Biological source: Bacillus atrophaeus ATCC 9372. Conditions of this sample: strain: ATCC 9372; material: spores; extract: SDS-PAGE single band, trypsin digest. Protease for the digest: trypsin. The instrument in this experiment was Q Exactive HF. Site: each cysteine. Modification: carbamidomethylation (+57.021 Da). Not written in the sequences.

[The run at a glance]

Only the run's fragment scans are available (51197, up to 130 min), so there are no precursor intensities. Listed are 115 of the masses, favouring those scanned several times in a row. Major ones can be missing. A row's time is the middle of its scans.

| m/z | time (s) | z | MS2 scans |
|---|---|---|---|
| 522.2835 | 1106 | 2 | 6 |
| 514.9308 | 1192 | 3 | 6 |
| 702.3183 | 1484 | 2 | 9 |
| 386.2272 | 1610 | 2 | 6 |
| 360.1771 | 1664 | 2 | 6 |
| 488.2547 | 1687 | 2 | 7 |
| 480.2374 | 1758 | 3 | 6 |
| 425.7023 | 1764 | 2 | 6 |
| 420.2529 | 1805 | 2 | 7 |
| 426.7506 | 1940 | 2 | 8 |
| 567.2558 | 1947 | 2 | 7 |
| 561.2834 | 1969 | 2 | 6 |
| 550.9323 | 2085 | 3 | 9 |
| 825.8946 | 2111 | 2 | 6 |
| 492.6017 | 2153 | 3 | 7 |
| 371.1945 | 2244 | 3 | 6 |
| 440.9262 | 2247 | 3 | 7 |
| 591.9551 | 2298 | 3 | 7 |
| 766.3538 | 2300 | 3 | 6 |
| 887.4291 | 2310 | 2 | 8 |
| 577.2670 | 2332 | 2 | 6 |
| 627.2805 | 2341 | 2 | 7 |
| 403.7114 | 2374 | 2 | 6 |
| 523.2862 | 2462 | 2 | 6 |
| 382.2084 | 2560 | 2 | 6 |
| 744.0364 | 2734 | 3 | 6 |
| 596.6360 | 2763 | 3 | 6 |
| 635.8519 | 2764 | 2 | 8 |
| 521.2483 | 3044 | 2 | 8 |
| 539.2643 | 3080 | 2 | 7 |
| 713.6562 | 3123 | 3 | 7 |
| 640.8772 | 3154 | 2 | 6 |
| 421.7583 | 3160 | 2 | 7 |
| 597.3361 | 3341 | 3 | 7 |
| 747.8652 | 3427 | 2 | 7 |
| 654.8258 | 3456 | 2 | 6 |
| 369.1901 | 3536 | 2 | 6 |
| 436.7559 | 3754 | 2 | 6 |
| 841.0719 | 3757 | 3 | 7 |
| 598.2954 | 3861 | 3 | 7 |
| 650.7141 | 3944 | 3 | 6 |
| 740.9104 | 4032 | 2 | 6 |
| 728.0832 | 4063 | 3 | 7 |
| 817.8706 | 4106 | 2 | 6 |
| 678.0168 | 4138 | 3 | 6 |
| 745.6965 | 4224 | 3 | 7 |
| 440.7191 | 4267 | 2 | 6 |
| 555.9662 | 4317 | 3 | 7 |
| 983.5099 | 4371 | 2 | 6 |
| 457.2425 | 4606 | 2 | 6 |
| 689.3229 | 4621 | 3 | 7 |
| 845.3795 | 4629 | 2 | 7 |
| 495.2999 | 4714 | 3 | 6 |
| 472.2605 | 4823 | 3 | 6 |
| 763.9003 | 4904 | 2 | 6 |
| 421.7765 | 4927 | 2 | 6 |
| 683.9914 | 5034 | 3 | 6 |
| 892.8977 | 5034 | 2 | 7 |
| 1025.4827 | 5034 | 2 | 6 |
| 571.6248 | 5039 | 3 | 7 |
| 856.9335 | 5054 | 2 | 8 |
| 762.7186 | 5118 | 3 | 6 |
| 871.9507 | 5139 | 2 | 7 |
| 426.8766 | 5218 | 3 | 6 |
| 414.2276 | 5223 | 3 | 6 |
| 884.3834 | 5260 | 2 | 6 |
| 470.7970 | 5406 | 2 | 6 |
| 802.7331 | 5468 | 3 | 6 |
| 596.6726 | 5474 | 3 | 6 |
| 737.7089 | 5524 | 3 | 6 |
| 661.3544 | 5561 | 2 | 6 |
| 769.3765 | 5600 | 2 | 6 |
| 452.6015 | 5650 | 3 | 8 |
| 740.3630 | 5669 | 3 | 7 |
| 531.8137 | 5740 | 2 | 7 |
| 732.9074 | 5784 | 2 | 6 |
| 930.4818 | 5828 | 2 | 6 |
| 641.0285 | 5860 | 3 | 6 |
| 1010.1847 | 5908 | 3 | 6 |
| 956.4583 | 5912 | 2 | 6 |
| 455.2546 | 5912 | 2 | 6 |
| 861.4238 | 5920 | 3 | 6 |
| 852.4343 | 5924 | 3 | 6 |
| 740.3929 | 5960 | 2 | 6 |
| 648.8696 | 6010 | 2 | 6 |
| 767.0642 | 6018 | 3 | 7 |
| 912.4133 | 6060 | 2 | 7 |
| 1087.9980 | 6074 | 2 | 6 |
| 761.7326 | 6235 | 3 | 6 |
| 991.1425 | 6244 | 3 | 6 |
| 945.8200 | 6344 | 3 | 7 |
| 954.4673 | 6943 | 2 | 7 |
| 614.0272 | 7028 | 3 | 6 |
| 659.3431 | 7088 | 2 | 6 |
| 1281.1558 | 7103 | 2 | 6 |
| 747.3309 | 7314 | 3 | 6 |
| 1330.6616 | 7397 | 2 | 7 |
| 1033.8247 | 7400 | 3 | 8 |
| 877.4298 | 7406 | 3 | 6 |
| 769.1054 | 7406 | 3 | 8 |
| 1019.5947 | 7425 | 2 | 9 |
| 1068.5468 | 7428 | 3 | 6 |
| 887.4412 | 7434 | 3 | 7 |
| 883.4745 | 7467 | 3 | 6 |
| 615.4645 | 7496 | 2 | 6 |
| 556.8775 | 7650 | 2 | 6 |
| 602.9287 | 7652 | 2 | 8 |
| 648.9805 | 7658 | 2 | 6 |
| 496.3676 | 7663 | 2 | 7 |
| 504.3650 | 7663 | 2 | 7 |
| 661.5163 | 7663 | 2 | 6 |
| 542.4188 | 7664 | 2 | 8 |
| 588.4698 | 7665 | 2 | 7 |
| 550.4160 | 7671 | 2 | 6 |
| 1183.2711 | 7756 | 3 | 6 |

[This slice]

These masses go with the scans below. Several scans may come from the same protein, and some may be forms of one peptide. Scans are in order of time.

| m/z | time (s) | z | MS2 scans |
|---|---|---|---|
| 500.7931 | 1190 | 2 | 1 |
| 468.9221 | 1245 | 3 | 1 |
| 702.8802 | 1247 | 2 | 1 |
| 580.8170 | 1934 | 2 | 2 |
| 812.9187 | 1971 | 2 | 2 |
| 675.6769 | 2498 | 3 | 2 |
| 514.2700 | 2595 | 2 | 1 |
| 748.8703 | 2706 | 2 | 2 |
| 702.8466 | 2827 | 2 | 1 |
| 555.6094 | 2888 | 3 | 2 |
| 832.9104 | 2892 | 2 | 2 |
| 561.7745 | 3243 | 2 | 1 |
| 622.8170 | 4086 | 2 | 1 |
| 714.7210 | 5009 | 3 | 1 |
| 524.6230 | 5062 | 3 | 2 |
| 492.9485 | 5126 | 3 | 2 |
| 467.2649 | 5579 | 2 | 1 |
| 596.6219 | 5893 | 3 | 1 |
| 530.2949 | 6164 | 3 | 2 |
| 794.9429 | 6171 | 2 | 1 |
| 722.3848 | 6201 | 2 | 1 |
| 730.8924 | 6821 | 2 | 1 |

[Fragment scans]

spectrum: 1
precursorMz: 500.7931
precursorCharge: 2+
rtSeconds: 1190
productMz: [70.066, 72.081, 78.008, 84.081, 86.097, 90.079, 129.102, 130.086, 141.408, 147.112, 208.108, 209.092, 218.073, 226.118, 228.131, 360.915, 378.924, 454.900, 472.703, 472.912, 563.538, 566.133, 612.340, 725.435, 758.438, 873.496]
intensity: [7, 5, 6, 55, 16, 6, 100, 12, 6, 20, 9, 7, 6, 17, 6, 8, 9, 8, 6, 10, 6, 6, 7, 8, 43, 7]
Fragment matches:
147.112	y1 +K
758.438	y7
129.102	y1-H2O
130.086	y1-NH3
226.118	b2-NH3
70.066	imm P
72.081	imm V
84.081	imm K-NH3
86.097	imm L/I
Putative IDs:
1. KNPTNLSVK (very likely, 90%)
Source protein: Peptidoglycan glycosyltransferase (Penicillin-binding proteins 1A and 1B) (BATR1942_09020, A0ABN3ZBA4)

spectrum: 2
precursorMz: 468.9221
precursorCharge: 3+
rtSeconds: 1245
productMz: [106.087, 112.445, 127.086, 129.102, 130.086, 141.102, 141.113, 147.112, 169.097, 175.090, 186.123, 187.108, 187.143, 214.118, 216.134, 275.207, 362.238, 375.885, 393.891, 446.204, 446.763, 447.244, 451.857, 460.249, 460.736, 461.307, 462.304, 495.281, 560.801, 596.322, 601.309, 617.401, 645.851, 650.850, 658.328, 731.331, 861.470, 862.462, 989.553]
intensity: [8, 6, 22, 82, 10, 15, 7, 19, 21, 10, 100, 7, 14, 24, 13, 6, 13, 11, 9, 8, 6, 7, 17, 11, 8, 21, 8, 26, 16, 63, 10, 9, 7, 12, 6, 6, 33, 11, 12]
Fragment matches:
147.112	y1 +K
275.207	y2 +K
362.238	y3 +S
461.307	y4 +V
617.401	y6 +GV
861.470	y8 +DE
989.553	y9 +K
495.281	y9++
560.801	y10++ +M
596.322	y11++ +A
645.851	y12++ +V
214.118	b2 +NV
129.102	y1-H2O
130.086	y1-NH3
186.123	a2
169.097	internal VS-H2O
187.108	internal VS
216.134	internal SK
446.204	internal AMKD
Putative IDs:
1. NVAMKDEGVVSKK (near certain, 99%)
Source protein: Peptidoglycan glycosyltransferase (Penicillin-binding proteins 1A and 1B) (BATR1942_09020, A0ABN3ZBA4)

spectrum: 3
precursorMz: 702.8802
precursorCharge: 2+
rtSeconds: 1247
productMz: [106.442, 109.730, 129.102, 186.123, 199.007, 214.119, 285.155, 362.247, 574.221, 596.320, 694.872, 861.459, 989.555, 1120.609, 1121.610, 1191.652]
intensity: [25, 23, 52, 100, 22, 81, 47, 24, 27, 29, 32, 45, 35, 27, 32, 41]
Same neutral mass as scan 2, in a different charge state and at about the same time. Recurring here: that scan's b2, y8, y9 and y11++.
Fragment matches:
861.459	y8
989.555	y9 +K
1120.609	y10 +M
1191.652	y11 +A
596.320	y11++
214.119	b2 +NV
285.155	b3 +A
129.102	y1-H2O
186.123	a2
1121.610	y10 isotope
Putative IDs:
1. NVAMKDEGVVSKK (very likely, 90%)
Source protein: Peptidoglycan glycosyltransferase (Penicillin-binding proteins 1A and 1B) (BATR1942_09020, A0ABN3ZBA4)

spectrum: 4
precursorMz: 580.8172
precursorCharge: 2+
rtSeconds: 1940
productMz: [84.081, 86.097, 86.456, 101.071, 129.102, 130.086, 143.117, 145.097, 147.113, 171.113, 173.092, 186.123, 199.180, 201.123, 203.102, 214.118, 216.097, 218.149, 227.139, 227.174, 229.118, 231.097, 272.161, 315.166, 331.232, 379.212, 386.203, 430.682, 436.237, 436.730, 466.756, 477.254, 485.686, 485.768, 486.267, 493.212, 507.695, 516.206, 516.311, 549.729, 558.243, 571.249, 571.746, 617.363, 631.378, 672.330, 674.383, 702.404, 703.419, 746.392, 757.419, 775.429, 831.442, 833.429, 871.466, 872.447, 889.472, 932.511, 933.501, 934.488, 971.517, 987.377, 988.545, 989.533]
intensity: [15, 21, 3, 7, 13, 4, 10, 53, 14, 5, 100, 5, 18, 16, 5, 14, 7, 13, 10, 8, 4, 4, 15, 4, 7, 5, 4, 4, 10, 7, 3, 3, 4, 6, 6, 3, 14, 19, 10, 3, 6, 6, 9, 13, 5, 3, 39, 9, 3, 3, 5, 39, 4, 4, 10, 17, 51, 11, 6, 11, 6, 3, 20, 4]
Fragment matches:
147.113	y1 +K
218.149	y2 +A
331.232	y3 +L
516.311	y5 +GQ
617.363	y6 +T
674.383	y7 +G
775.429	y8 +T
889.472	y9 +N
988.545	y10 +V
173.092	b2 +TA
272.161	b3 +V
386.203	b4 +N
129.102	y1-H2O
130.086	y1-NH3
201.123	y2-NH3
757.419	y8-H2O
379.212	y8-H2O++
871.466	y9-H2O
872.447	y9-NH3
436.237	y9-H2O++
436.730	y9-NH3++
971.517	y10-NH3
485.768	y10-H2O++
486.267	y10-NH3++
145.097	a2
143.117	internal AV-CO
171.113	internal AV
186.123	internal VN-CO
214.118	internal VN
216.097	internal NT
315.166	internal VNT
84.081	imm K-NH3
86.097	imm L/I
101.071	imm Q
Putative IDs:
1. TAVNTGTGQLAK (near certain, 99%)
Source protein: Peptidoglycan glycosyltransferase (Penicillin-binding proteins 1A and 1B) (BATR1942_09020, A0ABN3ZBA4)

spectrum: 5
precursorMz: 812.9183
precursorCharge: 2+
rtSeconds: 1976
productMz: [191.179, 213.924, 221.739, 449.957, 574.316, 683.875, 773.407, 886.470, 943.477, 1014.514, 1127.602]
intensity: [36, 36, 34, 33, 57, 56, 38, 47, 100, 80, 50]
Fragment matches:
574.316	y5
886.470	y8 +PNT
943.477	y9 +G
1014.514	y10 +A
1127.602	y11 +L
683.875	y14++ +PAA
Putative IDs:
1. GSNPAALAGPNTPSDKK (very likely, 90%)
Source protein: Peptidoglycan glycosyltransferase (Penicillin-binding proteins 1A and 1B) (BATR1942_09020, A0ABN3ZBA4)

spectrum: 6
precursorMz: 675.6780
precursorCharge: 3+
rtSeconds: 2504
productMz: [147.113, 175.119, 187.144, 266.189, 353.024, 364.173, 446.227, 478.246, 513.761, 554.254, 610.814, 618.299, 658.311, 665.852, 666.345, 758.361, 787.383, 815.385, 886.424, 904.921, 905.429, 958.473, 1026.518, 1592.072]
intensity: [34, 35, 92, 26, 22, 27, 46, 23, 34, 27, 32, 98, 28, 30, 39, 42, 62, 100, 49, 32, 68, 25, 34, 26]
Fragment matches:
147.113	y1 +K
446.227	y4 +PSD
758.361	y7 +PNT
815.385	y8 +G
886.424	y9 +A
787.383	b8
478.246	b10++ +PA
1026.518	b11 +A
513.761	b11++
610.814	y13-H2O++
Putative IDs:
1. ATVEKGSNPAALAGPNTPSDK (very likely, 90%)
Source protein: Peptidoglycan glycosyltransferase (Penicillin-binding proteins 1A and 1B) (BATR1942_09020, A0ABN3ZBA4)

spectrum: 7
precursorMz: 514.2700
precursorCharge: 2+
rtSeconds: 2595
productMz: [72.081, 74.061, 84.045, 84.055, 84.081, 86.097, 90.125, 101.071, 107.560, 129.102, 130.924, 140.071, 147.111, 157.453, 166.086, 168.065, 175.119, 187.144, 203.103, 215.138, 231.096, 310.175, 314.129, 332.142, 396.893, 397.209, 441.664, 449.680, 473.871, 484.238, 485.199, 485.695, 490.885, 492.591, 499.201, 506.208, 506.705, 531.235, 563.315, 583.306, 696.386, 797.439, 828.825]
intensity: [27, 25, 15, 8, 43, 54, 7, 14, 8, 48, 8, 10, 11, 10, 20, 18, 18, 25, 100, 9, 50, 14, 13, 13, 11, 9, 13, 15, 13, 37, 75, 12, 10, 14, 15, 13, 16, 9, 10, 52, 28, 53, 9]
Fragment matches:
147.111	y1 +K
310.175	y2 +Y
397.209	y3 +S
484.238	y4 +S
583.306	y5 +V
696.386	y6 +I
797.439	y7 +T
231.096	b2 +TE
332.142	b3 +T
129.102	y1-H2O
314.129	b3-H2O
74.061	a1
203.103	a2
187.144	internal TI-CO
215.138	internal TI
72.081	imm V
84.045	imm E-H2O
84.081	imm K-NH3
86.097	imm L/I
Putative IDs:
1. TETIVSSYK (near certain, 99%)
Source protein: Two-component response regulator (BATR1942_14415, A0ABM5M106)

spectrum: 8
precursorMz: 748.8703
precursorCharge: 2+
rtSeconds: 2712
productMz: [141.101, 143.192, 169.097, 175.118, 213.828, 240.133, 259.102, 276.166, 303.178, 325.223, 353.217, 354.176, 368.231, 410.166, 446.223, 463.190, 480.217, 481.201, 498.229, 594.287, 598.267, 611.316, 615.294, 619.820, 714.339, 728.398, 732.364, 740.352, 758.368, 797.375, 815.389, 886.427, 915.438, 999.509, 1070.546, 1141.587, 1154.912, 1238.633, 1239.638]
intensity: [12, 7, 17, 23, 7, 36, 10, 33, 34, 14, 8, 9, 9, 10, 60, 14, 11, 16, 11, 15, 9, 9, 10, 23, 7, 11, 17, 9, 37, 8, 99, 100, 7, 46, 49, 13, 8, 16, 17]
Relative to scan 5, the neutral mass is about 128.10 Da lighter. Moved by the same mass: that scan's y5 to 446.223 (y4 here), y8 to 758.368 (y7 here), y9 to 815.389 (y8 here), y10 to 886.427 (y9 here), y11 to 999.509 (y10 here).
Fragment matches:
446.223	y4
758.368	y7 +PNT
815.389	y8 +G
886.427	y9 +A
999.509	y10 +L
1070.546	y11 +A
1141.587	y12 +A
1238.633	y13 +P
619.820	y13++
259.102	b3 +GSN
498.229	b6 +PAA
611.316	b7 +L
797.375	y8-H2O
410.166	b5-NH3
480.217	b6-H2O
481.201	b6-NH3
594.287	b7-NH3
740.352	parent-NH3++
141.101	internal PA-CO
169.097	internal PA
240.133	internal PAA
353.217	internal PAAL
354.176	internal NPAA
1239.638	y13 isotope
Putative IDs:
1. GSNPAALAGPNTPSDK (near certain, 99%)
Source protein: Peptidoglycan glycosyltransferase (Penicillin-binding proteins 1A and 1B) (BATR1942_09020, A0ABN3ZBA4)

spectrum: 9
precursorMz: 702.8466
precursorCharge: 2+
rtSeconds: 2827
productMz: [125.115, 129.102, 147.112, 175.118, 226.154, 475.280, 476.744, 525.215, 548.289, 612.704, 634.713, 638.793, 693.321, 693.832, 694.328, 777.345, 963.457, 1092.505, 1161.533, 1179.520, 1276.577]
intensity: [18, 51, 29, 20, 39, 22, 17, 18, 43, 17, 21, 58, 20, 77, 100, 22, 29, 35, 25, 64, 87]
Fragment matches:
175.118	y1 +R
548.289	y4 +MLE
777.345	y6 +ND
963.457	y8 +SV
1092.505	y9 +E
1179.520	y10 +S
1276.577	y11 +P
638.793	y11++
226.154	b2 +KP
1161.533	y10-H2O
693.832	parent-H2O++
694.328	parent-NH3++
Putative IDs:
1. KPSESVNDMLER (near certain, 99%)
Source protein: Dipeptide transport system permease protein dppB (BATR1942_04150, A0ABN3Z971)

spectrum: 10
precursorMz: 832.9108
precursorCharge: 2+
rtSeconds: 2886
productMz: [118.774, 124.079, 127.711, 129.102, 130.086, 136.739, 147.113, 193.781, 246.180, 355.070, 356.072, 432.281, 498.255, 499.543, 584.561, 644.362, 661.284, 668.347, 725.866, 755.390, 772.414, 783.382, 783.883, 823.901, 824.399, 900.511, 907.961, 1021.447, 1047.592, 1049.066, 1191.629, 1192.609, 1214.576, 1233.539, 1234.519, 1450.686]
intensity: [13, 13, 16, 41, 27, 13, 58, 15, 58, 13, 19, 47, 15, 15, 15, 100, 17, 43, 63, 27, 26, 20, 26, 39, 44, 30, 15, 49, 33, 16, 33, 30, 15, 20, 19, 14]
Fragment matches:
147.113	y1 +K
246.180	y2 +V
432.281	y4 +SV
644.362	y6 +PD
772.414	y7 +Q
900.511	y8 +K
1047.592	y9 +F
1191.629	y11 +GS
668.347	y13++ +GS
725.866	y14++ +D
783.382	y15++ +D
1021.447	b10
1233.539	b12 +PD
129.102	y1-H2O
130.086	y1-NH3
755.390	y7-NH3
823.901	parent-H2O++
824.399	parent-NH3++
498.255	internal PDSVV
783.883	y15++ isotope
Putative IDs:
1. VDDGSGSFKQPDSVVK (near certain, 99%)
Source protein: Peptidoglycan glycosyltransferase (Penicillin-binding proteins 1A and 1B) (BATR1942_09020, A0ABN3ZBA4)

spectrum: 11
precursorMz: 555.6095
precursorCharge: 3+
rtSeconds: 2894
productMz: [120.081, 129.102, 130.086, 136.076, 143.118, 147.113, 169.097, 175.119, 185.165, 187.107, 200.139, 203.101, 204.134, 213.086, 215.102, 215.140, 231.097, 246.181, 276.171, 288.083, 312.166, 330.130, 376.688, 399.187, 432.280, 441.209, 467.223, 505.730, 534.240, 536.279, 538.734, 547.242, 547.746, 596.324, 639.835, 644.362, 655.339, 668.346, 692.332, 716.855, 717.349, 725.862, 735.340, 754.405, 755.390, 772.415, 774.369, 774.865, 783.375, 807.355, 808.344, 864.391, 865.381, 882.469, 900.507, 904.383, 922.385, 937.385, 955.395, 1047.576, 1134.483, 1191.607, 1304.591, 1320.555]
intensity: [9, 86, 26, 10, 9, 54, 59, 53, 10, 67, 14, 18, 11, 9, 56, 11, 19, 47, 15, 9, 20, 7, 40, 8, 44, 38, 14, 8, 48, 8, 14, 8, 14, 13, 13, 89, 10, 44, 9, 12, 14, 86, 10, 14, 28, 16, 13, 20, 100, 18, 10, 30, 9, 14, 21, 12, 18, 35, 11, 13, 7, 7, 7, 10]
The same neutral mass as scan 10, at another charge and at about the same time. Shared peaks include that scan's y4, y6, y7, y8, y9, y13++, y14++ and y15++.
Fragment matches:
147.113	y1 +K
246.181	y2 +V
432.280	y4 +SV
644.362	y6 +PD
772.415	y7 +Q
900.507	y8 +K
1047.576	y9 +F
596.324	y11++ +GS
639.835	y12++ +S
668.346	y13++ +G
725.862	y14++ +D
783.375	y15++ +D
215.102	b2 +VD
330.130	b3 +D
1320.555	b13
129.102	y1-H2O
130.086	y1-NH3
754.405	y7-H2O
755.390	y7-NH3
716.855	y14-H2O++
717.349	y14-NH3++
774.369	y15-H2O++
774.865	y15-NH3++
187.107	a2
213.086	internal PD
276.171	internal FK
288.083	internal DDG
399.187	internal PDSV
120.081	imm F
Putative IDs:
1. VDDGSGSFKQPDSVVK (near certain, 99%)
Source protein: Peptidoglycan glycosyltransferase (Penicillin-binding proteins 1A and 1B) (BATR1942_09020, A0ABN3ZBA4)

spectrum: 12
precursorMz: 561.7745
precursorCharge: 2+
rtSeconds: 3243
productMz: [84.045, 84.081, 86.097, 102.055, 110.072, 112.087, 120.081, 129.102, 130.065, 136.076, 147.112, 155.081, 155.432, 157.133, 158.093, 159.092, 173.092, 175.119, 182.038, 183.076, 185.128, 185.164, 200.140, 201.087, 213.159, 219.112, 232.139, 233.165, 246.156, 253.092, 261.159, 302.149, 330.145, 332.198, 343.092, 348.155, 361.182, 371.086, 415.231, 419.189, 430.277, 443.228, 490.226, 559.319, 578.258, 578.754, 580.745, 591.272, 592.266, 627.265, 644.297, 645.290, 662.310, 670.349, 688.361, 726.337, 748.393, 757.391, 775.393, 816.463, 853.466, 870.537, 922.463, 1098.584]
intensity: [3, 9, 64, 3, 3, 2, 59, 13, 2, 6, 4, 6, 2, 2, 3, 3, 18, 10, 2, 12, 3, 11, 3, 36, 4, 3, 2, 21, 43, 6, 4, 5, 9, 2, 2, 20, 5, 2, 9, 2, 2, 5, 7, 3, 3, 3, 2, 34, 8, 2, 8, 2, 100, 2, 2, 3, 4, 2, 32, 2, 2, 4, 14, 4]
Fragment matches:
175.119	y1 +R
246.156	y2 +A
361.182	y3 +D
490.226	y4 +E
591.272	y5 +T
662.310	y6 +A
775.393	y7 +I
922.463	y8 +F
201.087	b2 +EA
348.155	b3 +F
158.093	y1-NH3
644.297	y6-H2O
183.076	b2-H2O
330.145	b3-H2O
443.228	b4-H2O
102.055	a1
173.092	a2
157.133	internal IA-CO
185.128	internal IA
219.112	internal AF
233.165	internal FI-CO
261.159	internal FI
332.198	internal AFI
84.045	imm E-H2O
86.097	imm L/I
112.087	imm R-NH3
120.081	imm F
Putative IDs:
1. EAFIATEDAR (near certain, 99%)
Source protein: Peptidoglycan glycosyltransferase (Penicillin-binding proteins 1A and 1B) (BATR1942_09020, A0ABN3ZBA4)

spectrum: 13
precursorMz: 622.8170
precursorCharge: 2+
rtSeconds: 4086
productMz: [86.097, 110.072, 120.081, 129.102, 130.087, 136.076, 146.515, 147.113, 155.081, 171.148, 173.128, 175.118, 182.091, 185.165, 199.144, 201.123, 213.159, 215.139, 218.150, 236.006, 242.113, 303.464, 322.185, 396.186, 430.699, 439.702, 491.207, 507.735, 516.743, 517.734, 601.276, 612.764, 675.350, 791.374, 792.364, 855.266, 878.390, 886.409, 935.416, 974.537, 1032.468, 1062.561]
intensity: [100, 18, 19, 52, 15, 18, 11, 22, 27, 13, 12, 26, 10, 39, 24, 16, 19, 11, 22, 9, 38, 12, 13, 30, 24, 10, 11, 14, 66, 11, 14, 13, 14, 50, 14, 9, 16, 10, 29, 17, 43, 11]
Fragment matches:
175.118	y1 +R
791.374	y6
396.186	y6++
878.390	y7 +S
439.702	y7++
935.416	y8 +G
1032.468	y9 +P
516.743	y9++
213.159	b2 +VI
430.699	y7-H2O++
507.735	y9-H2O++
185.165	a2
155.081	internal PG
242.113	internal PGS
86.097	imm L/I
120.081	imm F
Putative IDs:
1. VIPGSPFNEER (near certain, 99%)
Source protein: Dipeptide transport system permease protein dppB (BATR1942_04150, A0ABN3Z971)

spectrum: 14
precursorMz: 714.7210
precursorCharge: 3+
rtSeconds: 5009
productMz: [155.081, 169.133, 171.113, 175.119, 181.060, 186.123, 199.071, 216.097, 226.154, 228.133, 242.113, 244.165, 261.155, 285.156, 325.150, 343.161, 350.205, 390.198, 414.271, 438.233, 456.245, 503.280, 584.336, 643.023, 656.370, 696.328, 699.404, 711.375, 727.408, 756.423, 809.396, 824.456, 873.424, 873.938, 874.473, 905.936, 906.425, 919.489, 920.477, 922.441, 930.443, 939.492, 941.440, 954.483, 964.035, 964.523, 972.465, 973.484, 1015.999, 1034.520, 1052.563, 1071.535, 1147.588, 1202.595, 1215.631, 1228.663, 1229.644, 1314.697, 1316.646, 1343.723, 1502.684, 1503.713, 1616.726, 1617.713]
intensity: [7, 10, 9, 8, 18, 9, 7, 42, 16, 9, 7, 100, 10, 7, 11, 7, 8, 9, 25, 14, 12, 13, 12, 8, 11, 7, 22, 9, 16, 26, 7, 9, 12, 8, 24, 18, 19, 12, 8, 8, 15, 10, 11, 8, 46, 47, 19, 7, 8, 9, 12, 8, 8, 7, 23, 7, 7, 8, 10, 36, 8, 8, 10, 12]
Fragment matches:
261.155	y2 +NK
390.198	y3 +E
503.280	y4 +I
699.404	y6 +PV
350.205	y6++
756.423	y7 +G
919.489	y8 +Y
1034.520	y9 +D
1147.588	y10 +L
1343.723	y12 +PV
964.035	y18++
643.023	y18+++
216.097	b2 +SQ
584.336	y5-H2O
1228.663	y11-H2O
1229.644	y11-NH3
727.408	y13-H2O++
199.071	b2-NH3
285.156	a3
242.113	internal PGS
343.161	internal PGST
456.245	internal VIEN
Putative IDs:
1. SQPGSTIKPVLDYGPVIENK (near certain, 99%)
Source protein: Peptidoglycan glycosyltransferase (Penicillin-binding proteins 1A and 1B) (BATR1942_09020, A0ABN3ZBA4)
Looks chimeric with: LGINGENMVYLDLSHKDPK (3+), giving b2 171.113, y2 244.165, y6 711.375, y8 939.492, y10 1215.631, y11 1314.697

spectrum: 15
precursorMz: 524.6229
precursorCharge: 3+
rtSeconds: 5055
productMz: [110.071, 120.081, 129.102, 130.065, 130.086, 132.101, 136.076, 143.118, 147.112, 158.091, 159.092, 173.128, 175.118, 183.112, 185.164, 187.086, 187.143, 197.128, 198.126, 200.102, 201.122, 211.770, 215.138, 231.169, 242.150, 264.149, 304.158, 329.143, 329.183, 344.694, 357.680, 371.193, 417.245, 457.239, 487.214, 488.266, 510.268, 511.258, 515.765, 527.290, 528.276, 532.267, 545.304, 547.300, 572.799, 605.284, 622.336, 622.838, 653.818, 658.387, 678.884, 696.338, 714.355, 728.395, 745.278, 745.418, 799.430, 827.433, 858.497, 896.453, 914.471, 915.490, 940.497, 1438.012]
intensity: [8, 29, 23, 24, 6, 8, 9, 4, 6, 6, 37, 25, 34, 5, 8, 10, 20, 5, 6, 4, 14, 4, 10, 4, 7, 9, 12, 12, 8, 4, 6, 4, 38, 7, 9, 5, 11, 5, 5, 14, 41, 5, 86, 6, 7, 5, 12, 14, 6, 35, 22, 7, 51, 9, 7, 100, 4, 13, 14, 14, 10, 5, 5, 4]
Fragment matches:
175.118	y1 +R
304.158	y2 +E
417.245	y3 +L
545.304	y4 +Q
658.387	y5 +I
745.418	y6 +S
858.497	y7 +L
622.838	y10++ +EAW
457.239	b4
528.276	b5 +A
714.355	b6 +W
357.680	b6++
827.433	b7 +L
914.471	b8 +S
158.091	y1-NH3
527.290	y4-H2O
264.149	y4-H2O++
728.395	y6-NH3
183.112	b2-NH3
510.268	b5-H2O
696.338	b6-H2O
896.453	b8-H2O
173.128	internal LS-CO
200.102	internal AQ
201.122	internal LS
242.150	internal IQ
329.143	internal AQE
329.183	internal SIQ
371.193	internal QLE
159.092	imm W
Putative IDs:
1. KAQEAWLSIQLER (near certain, 99%)
Source protein: Peptidoglycan glycosyltransferase (Penicillin-binding proteins 1A and 1B) (BATR1942_09020, A0ABN3ZBA4)

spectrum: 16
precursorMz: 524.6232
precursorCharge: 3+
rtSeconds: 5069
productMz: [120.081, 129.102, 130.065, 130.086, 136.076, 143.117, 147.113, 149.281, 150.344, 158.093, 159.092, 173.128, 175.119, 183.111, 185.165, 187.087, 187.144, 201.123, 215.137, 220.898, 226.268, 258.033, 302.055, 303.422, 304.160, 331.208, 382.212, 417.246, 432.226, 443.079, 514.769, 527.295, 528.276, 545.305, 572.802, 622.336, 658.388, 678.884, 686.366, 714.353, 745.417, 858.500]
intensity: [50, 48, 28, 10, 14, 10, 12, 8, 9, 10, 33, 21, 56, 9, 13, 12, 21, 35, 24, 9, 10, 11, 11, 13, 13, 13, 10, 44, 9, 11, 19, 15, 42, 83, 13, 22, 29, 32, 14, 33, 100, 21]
The same precursor as scan 15 and at about the same time. Recurring here: scan 15's b6, y1, y2, y3, y4, y5, y6 and y7.
Fragment matches:
175.119	y1 +R
304.160	y2 +E
417.246	y3 +L
545.305	y4 +Q
658.388	y5 +I
745.417	y6 +S
858.500	y7 +L
528.276	b5
714.353	b6 +W
158.093	y1-NH3
527.295	y4-H2O
183.111	b2-NH3
173.128	internal LS-CO
201.123	internal LS
159.092	imm W
Putative IDs:
1. KAQEAWLSIQLER (near certain, 99%)
Source protein: Peptidoglycan glycosyltransferase (Penicillin-binding proteins 1A and 1B) (BATR1942_09020, A0ABN3ZBA4)

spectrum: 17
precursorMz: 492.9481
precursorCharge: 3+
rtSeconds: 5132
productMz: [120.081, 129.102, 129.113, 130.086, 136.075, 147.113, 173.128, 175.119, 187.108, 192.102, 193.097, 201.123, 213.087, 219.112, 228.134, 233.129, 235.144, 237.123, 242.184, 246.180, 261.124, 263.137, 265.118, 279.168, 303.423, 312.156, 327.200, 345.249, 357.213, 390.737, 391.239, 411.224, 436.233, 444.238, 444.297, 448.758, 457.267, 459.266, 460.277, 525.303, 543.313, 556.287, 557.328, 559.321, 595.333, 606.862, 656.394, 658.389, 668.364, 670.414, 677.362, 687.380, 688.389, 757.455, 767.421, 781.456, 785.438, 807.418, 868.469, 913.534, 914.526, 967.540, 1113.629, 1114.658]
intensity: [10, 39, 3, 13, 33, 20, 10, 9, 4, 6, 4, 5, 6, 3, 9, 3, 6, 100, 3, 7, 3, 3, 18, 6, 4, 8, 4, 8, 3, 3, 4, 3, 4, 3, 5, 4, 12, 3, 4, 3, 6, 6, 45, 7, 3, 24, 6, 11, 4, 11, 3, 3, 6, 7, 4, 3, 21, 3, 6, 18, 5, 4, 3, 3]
Fragment matches:
147.113	y1 +K
246.180	y2 +V
345.249	y3 +V
173.128	y3++
460.277	y4 +D
557.328	y5 +P
279.168	y5++
670.414	y6 +I
785.438	y7 +D
913.534	y8 +K
457.267	y8++
606.862	y11++ +VSI
688.389	y12++ +Y
459.266	y12+++
265.118	b2 +TY
807.418	b7
129.102	y1-H2O
130.086	y1-NH3
327.200	y6-NH3++
767.421	y7-H2O
448.758	y8-NH3++
237.123	a2
187.108	internal VS
201.123	internal SI
213.087	internal PD
235.144	internal YV-CO
242.184	internal IK
263.137	internal YV
312.156	internal PDV
357.213	internal IKD
411.224	internal PDVV
136.075	imm Y
Putative IDs:
1. TYVSIKDIPDVVK (near certain, 99%)
Source protein: Peptidoglycan glycosyltransferase (Penicillin-binding proteins 1A and 1B) (BATR1942_09020, A0ABN3ZBA4)

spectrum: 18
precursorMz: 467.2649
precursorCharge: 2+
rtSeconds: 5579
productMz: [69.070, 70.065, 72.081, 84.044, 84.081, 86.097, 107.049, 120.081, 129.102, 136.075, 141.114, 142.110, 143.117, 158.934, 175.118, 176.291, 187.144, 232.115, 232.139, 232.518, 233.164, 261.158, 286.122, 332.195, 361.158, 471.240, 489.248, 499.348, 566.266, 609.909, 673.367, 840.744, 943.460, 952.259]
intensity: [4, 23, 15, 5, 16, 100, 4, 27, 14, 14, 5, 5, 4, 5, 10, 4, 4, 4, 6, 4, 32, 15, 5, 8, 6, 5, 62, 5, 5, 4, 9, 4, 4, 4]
Fragment matches:
489.248	y5
673.367	y7 +AI
261.158	b2 +IF
332.195	b3 +A
129.102	y1-H2O
233.164	a2
286.122	internal PGM
70.065	imm P
84.081	imm K-NH3
86.097	imm L/I
120.081	imm F
Putative IDs:
1. IFAIPGMGK (very likely, 90%)
Source protein: Dipeptide transport system permease protein dppB (BATR1942_04150, A0ABN3Z971)

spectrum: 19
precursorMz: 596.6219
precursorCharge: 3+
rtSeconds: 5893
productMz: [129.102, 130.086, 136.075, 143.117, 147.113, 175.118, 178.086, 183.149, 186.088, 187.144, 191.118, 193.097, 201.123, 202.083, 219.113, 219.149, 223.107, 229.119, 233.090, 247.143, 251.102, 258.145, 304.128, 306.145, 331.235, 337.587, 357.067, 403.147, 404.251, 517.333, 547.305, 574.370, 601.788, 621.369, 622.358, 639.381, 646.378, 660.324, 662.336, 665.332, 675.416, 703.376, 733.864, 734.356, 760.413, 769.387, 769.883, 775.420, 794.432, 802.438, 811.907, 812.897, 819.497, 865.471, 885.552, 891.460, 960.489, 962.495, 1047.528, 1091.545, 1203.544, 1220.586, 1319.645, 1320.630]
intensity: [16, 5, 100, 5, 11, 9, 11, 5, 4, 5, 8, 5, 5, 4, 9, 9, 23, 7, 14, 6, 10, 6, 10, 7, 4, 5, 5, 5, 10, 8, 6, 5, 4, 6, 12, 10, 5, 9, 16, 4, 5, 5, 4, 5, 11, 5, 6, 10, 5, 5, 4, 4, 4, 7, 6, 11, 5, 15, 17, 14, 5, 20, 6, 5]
Fragment matches:
147.113	y1 +K
404.251	y3 +KE
517.333	y4 +I
646.378	y5 +E
760.413	y6 +N
891.460	y7 +M
962.495	y8 +A
1091.545	y9 +E
1220.586	y10 +E
1319.645	y11 +V
660.324	y11++
733.864	y12++ +F
769.387	y13++ +A
812.897	y14++ +S
251.102	b2 +YS
129.102	y1-H2O
130.086	y1-NH3
258.145	y2-H2O
1203.544	y10-NH3
601.788	y10-H2O++
233.090	b2-H2O
304.128	b3-H2O
223.107	a2
191.118	internal AF-CO
201.123	internal VE-CO
219.113	internal AF
219.149	internal FV-CO
229.119	internal VE
247.143	internal FV
306.145	internal SAF
136.075	imm Y
769.883	y13++ isotope
Putative IDs:
1. YSAFVEEAMNEIKEK (near certain, 99%)
Source protein: Peptidoglycan glycosyltransferase (Penicillin-binding proteins 1A and 1B) (BATR1942_09020, A0ABN3ZBA4)

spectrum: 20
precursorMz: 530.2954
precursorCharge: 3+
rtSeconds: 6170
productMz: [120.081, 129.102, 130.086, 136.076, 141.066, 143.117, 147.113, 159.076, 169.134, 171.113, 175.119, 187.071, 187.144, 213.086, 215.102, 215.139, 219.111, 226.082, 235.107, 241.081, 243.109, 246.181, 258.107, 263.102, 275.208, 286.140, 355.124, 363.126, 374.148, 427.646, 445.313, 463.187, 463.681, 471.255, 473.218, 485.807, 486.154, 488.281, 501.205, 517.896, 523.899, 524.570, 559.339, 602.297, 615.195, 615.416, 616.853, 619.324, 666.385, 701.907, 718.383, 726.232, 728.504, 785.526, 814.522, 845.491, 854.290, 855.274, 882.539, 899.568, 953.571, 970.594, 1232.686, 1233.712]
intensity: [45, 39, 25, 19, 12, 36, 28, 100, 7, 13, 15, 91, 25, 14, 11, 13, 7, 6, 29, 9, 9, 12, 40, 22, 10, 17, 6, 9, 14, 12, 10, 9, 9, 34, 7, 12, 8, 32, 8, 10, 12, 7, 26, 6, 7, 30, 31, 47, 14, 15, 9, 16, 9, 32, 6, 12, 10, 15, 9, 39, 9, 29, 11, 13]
Fragment matches:
147.113	y1 +K
275.208	y2 +K
445.313	y4 +GL
615.416	y6 +GL
728.504	y7 +L
785.526	y8 +G
899.568	y9 +N
970.594	y10 +A
485.807	y10++
559.339	y11++ +F
1232.686	y12 +D
616.853	y12++
666.385	y13++ +V
701.907	y14++ +A
187.071	b2 +DA
258.107	b3 +A
129.102	y1-H2O
130.086	y1-NH3
882.539	y9-NH3
953.571	y10-NH3
159.076	a2
143.117	internal AV-CO
171.113	internal AV
215.102	internal VD
219.111	internal FA
235.107	internal DF-CO
243.109	internal ANG
263.102	internal DF
286.140	internal AVD
120.081	imm F
Putative IDs:
1. DAAVDFANGLGLGLKK (near certain, 99%)
Source protein: Peptidoglycan glycosyltransferase (Penicillin-binding proteins 1A and 1B) (BATR1942_09020, A0ABN3ZBA4)

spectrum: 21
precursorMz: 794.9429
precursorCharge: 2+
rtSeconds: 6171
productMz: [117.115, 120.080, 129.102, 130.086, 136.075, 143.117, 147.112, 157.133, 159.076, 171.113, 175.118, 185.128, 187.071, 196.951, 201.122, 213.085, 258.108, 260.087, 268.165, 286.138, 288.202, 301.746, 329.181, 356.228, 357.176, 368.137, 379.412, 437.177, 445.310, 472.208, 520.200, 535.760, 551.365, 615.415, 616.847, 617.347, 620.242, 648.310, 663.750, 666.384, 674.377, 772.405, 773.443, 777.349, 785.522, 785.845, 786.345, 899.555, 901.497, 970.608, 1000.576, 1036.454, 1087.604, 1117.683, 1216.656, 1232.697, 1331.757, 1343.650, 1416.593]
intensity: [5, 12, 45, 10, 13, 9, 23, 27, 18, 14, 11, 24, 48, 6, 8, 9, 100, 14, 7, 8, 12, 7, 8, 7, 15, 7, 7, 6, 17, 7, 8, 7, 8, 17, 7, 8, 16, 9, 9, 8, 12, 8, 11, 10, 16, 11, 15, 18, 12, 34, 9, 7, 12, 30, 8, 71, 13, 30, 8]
Same neutral mass as scan 20, at another charge and at about the same time. Shared peaks include scan 20's y4, y6, y8, y9, y10, y12, y12++ and y13++.
Fragment matches:
147.112	y1 +K
445.310	y4 +GLK
615.415	y6 +GL
785.522	y8 +GL
899.555	y9 +N
970.608	y10 +A
1117.683	y11 +F
1232.697	y12 +D
616.847	y12++
1331.757	y13 +V
666.384	y13++
187.071	b2 +DA
258.108	b3 +A
357.176	b4 +V
472.208	b5 +D
129.102	y1-H2O
130.086	y1-NH3
786.345	b8-H2O
159.076	a2
329.181	a4
143.117	internal AV-CO
171.113	internal AV
286.138	internal AVD
120.080	imm F
617.347	y12++ isotope
Putative IDs:
1. DAAVDFANGLGLGLKK (very likely, 90%)
Source protein: Peptidoglycan glycosyltransferase (Penicillin-binding proteins 1A and 1B) (BATR1942_09020, A0ABN3ZBA4)
Looks chimeric with: SGDIESVQVSIADLR (2+), giving y1 175.118, b3 260.087, y2 288.202, y6 674.377, y9 1000.576, y10 1087.604, y11 1216.656

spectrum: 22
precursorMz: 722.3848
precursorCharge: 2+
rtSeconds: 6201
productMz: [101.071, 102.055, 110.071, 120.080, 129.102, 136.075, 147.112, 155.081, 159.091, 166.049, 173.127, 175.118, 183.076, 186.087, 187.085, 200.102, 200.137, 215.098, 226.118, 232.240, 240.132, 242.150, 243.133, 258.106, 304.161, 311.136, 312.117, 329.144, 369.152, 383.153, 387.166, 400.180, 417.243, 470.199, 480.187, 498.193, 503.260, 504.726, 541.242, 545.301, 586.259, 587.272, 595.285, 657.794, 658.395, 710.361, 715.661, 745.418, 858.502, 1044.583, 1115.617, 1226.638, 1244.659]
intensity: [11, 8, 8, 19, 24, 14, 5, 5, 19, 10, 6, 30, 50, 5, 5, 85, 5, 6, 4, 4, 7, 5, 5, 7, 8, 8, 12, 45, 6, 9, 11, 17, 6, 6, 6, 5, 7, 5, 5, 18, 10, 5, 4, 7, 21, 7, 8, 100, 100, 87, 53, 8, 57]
Relative to scan 15, this peptide measures about 128.09 Da lighter. The peaks in common include scan 15's y1, y2, y3, y4, y6 and y7. Shifted by that mass: that scan's b4 to 329.144 (b3 here), b5 to 400.180 (b4 here), b6 to 586.259 (b5 here).
Fragment matches:
175.118	y1 +R
304.161	y2 +E
417.243	y3 +L
545.301	y4 +Q
745.418	y6 +SI
858.502	y7 +L
1044.583	y8 +W
1115.617	y9 +A
1244.659	y10 +E
200.102	b2 +AQ
329.144	b3 +E
400.180	b4 +A
586.259	b5 +W
1226.638	y10-H2O
183.076	b2-NH3
311.136	b3-H2O
312.117	b3-NH3
383.153	b4-NH3
242.150	internal IQ
243.133	internal LE
258.106	internal QE
369.152	internal EAW-H2O
387.166	internal EAW
101.071	imm Q
102.055	imm E
159.091	imm W
Putative IDs:
1. AQEAWLSIQLER (near certain, 99%)
Source protein: Peptidoglycan glycosyltransferase (Penicillin-binding proteins 1A and 1B) (BATR1942_09020, A0ABN3ZBA4)

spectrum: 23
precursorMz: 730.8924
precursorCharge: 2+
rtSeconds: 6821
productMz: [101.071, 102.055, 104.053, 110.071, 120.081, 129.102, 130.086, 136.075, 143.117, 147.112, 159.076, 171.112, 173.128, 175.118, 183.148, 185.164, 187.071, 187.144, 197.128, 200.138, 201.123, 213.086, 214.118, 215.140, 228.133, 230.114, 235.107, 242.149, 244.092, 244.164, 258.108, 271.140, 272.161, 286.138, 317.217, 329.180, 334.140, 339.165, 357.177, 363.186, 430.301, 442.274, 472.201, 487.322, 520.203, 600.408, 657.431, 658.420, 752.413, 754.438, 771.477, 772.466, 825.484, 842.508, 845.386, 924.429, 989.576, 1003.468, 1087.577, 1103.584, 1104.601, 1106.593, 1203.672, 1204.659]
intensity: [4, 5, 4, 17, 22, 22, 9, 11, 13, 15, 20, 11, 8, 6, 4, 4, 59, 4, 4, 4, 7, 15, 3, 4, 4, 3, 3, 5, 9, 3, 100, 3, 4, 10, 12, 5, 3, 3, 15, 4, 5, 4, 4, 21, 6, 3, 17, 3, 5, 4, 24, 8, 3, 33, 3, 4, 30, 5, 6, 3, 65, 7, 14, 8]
Relative to scan 20, this peptide measures about 128.09 Da lighter. Shared peaks include scan 20's b2, b3 and y1. Moved by the same mass: that scan's y4 to 317.217 (y3 here), y6 to 487.322 (y5 here), y7 to 600.408 (y6 here), y8 to 657.431 (y7 here), y9 to 771.477 (y8 here).
Fragment matches:
147.112	y1 +K
317.217	y3 +GL
430.301	y4 +L
487.322	y5 +G
600.408	y6 +L
657.431	y7 +G
771.477	y8 +N
842.508	y9 +A
989.576	y10 +F
1104.601	y11 +D
1203.672	y12 +V
187.071	b2 +DA
258.108	b3 +A
357.177	b4 +V
472.201	b5 +D
129.102	y1-H2O
130.086	y1-NH3
754.438	y8-NH3
825.484	y9-NH3
1087.577	y11-NH3
339.165	b4-H2O
159.076	a2
230.114	a3
329.180	a4
143.117	internal AV-CO
171.112	internal AV
228.133	internal GLG
242.149	internal AAV
286.138	internal AVD
334.140	internal DFA
120.081	imm F
Putative IDs:
1. DAAVDFANGLGLGLK (near certain, 99%)
Source protein: Peptidoglycan glycosyltransferase (Penicillin-binding proteins 1A and 1B) (BATR1942_09020, A0ABN3ZBA4)

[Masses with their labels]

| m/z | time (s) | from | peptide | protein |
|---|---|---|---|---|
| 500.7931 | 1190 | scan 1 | KNPTNLSVK | Peptidoglycan glycosyltransferase (Penicillin-binding proteins 1A and 1B) (A0ABN3ZBA4) |
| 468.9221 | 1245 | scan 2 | NVAMKDEGVVSKK | Peptidoglycan glycosyltransferase (Penicillin-binding proteins 1A and 1B) (A0ABN3ZBA4) |
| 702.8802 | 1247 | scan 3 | NVAMKDEGVVSKK | Peptidoglycan glycosyltransferase (Penicillin-binding proteins 1A and 1B) (A0ABN3ZBA4) |
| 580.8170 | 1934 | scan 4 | TAVNTGTGQLAK | Peptidoglycan glycosyltransferase (Penicillin-binding proteins 1A and 1B) (A0ABN3ZBA4) |
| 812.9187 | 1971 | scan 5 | GSNPAALAGPNTPSDKK | Peptidoglycan glycosyltransferase (Penicillin-binding proteins 1A and 1B) (A0ABN3ZBA4) |
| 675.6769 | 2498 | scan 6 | ATVEKGSNPAALAGPNTPSDK | Peptidoglycan glycosyltransferase (Penicillin-binding proteins 1A and 1B) (A0ABN3ZBA4) |
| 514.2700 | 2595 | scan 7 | TETIVSSYK | Two-component response regulator (A0ABM5M106) |
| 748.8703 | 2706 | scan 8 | GSNPAALAGPNTPSDK | Peptidoglycan glycosyltransferase (Penicillin-binding proteins 1A and 1B) (A0ABN3ZBA4) |
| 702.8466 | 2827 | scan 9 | KPSESVNDMLER | Dipeptide transport system permease protein dppB (A0ABN3Z971) |
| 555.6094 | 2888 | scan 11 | VDDGSGSFKQPDSVVK | Peptidoglycan glycosyltransferase (Penicillin-binding proteins 1A and 1B) (A0ABN3ZBA4) |
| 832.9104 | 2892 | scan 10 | VDDGSGSFKQPDSVVK | Peptidoglycan glycosyltransferase (Penicillin-binding proteins 1A and 1B) (A0ABN3ZBA4) |
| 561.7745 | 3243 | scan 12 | EAFIATEDAR | Peptidoglycan glycosyltransferase (Penicillin-binding proteins 1A and 1B) (A0ABN3ZBA4) |
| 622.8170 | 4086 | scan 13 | VIPGSPFNEER | Dipeptide transport system permease protein dppB (A0ABN3Z971) |
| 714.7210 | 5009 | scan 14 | SQPGSTIKPVLDYGPVIENK | Peptidoglycan glycosyltransferase (Penicillin-binding proteins 1A and 1B) (A0ABN3ZBA4) |
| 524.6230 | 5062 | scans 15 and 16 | KAQEAWLSIQLER | Peptidoglycan glycosyltransferase (Penicillin-binding proteins 1A and 1B) (A0ABN3ZBA4) |
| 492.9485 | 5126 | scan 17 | TYVSIKDIPDVVK | Peptidoglycan glycosyltransferase (Penicillin-binding proteins 1A and 1B) (A0ABN3ZBA4) |
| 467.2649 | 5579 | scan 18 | IFAIPGMGK | Dipeptide transport system permease protein dppB (A0ABN3Z971) |
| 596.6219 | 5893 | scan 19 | YSAFVEEAMNEIKEK | Peptidoglycan glycosyltransferase (Penicillin-binding proteins 1A and 1B) (A0ABN3ZBA4) |
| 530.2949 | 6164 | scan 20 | DAAVDFANGLGLGLKK | Peptidoglycan glycosyltransferase (Penicillin-binding proteins 1A and 1B) (A0ABN3ZBA4) |
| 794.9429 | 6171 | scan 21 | DAAVDFANGLGLGLKK | Peptidoglycan glycosyltransferase (Penicillin-binding proteins 1A and 1B) (A0ABN3ZBA4) |
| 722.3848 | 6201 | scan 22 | AQEAWLSIQLER | Peptidoglycan glycosyltransferase (Penicillin-binding proteins 1A and 1B) (A0ABN3ZBA4) |
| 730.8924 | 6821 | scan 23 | DAAVDFANGLGLGLK | Peptidoglycan glycosyltransferase (Penicillin-binding proteins 1A and 1B) (A0ABN3ZBA4) |

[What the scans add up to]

- Scans 1, 2, 3, 4, 5, 6, 8, 10, 11, 12, 14, 15, 16, 17, 19, 20, 21, 22 and 23: 15 peptides of Peptidoglycan glycosyltransferase (Penicillin-binding proteins 1A and 1B) (BATR1942_09020, A0ABN3ZBA4). These scans cover residues 100-122, 173-185, 279-291, 301-315, 390-409, 465-480, 558-569, 649-686 and 710-718 of its 917 residues.
- Scans 9, 13 and 18: 3 peptides of Dipeptide transport system permease protein dppB (BATR1942_04150, A0ABN3Z971). These scans cover residues 29-39, 81-92 and 251-259 of its 308 residues.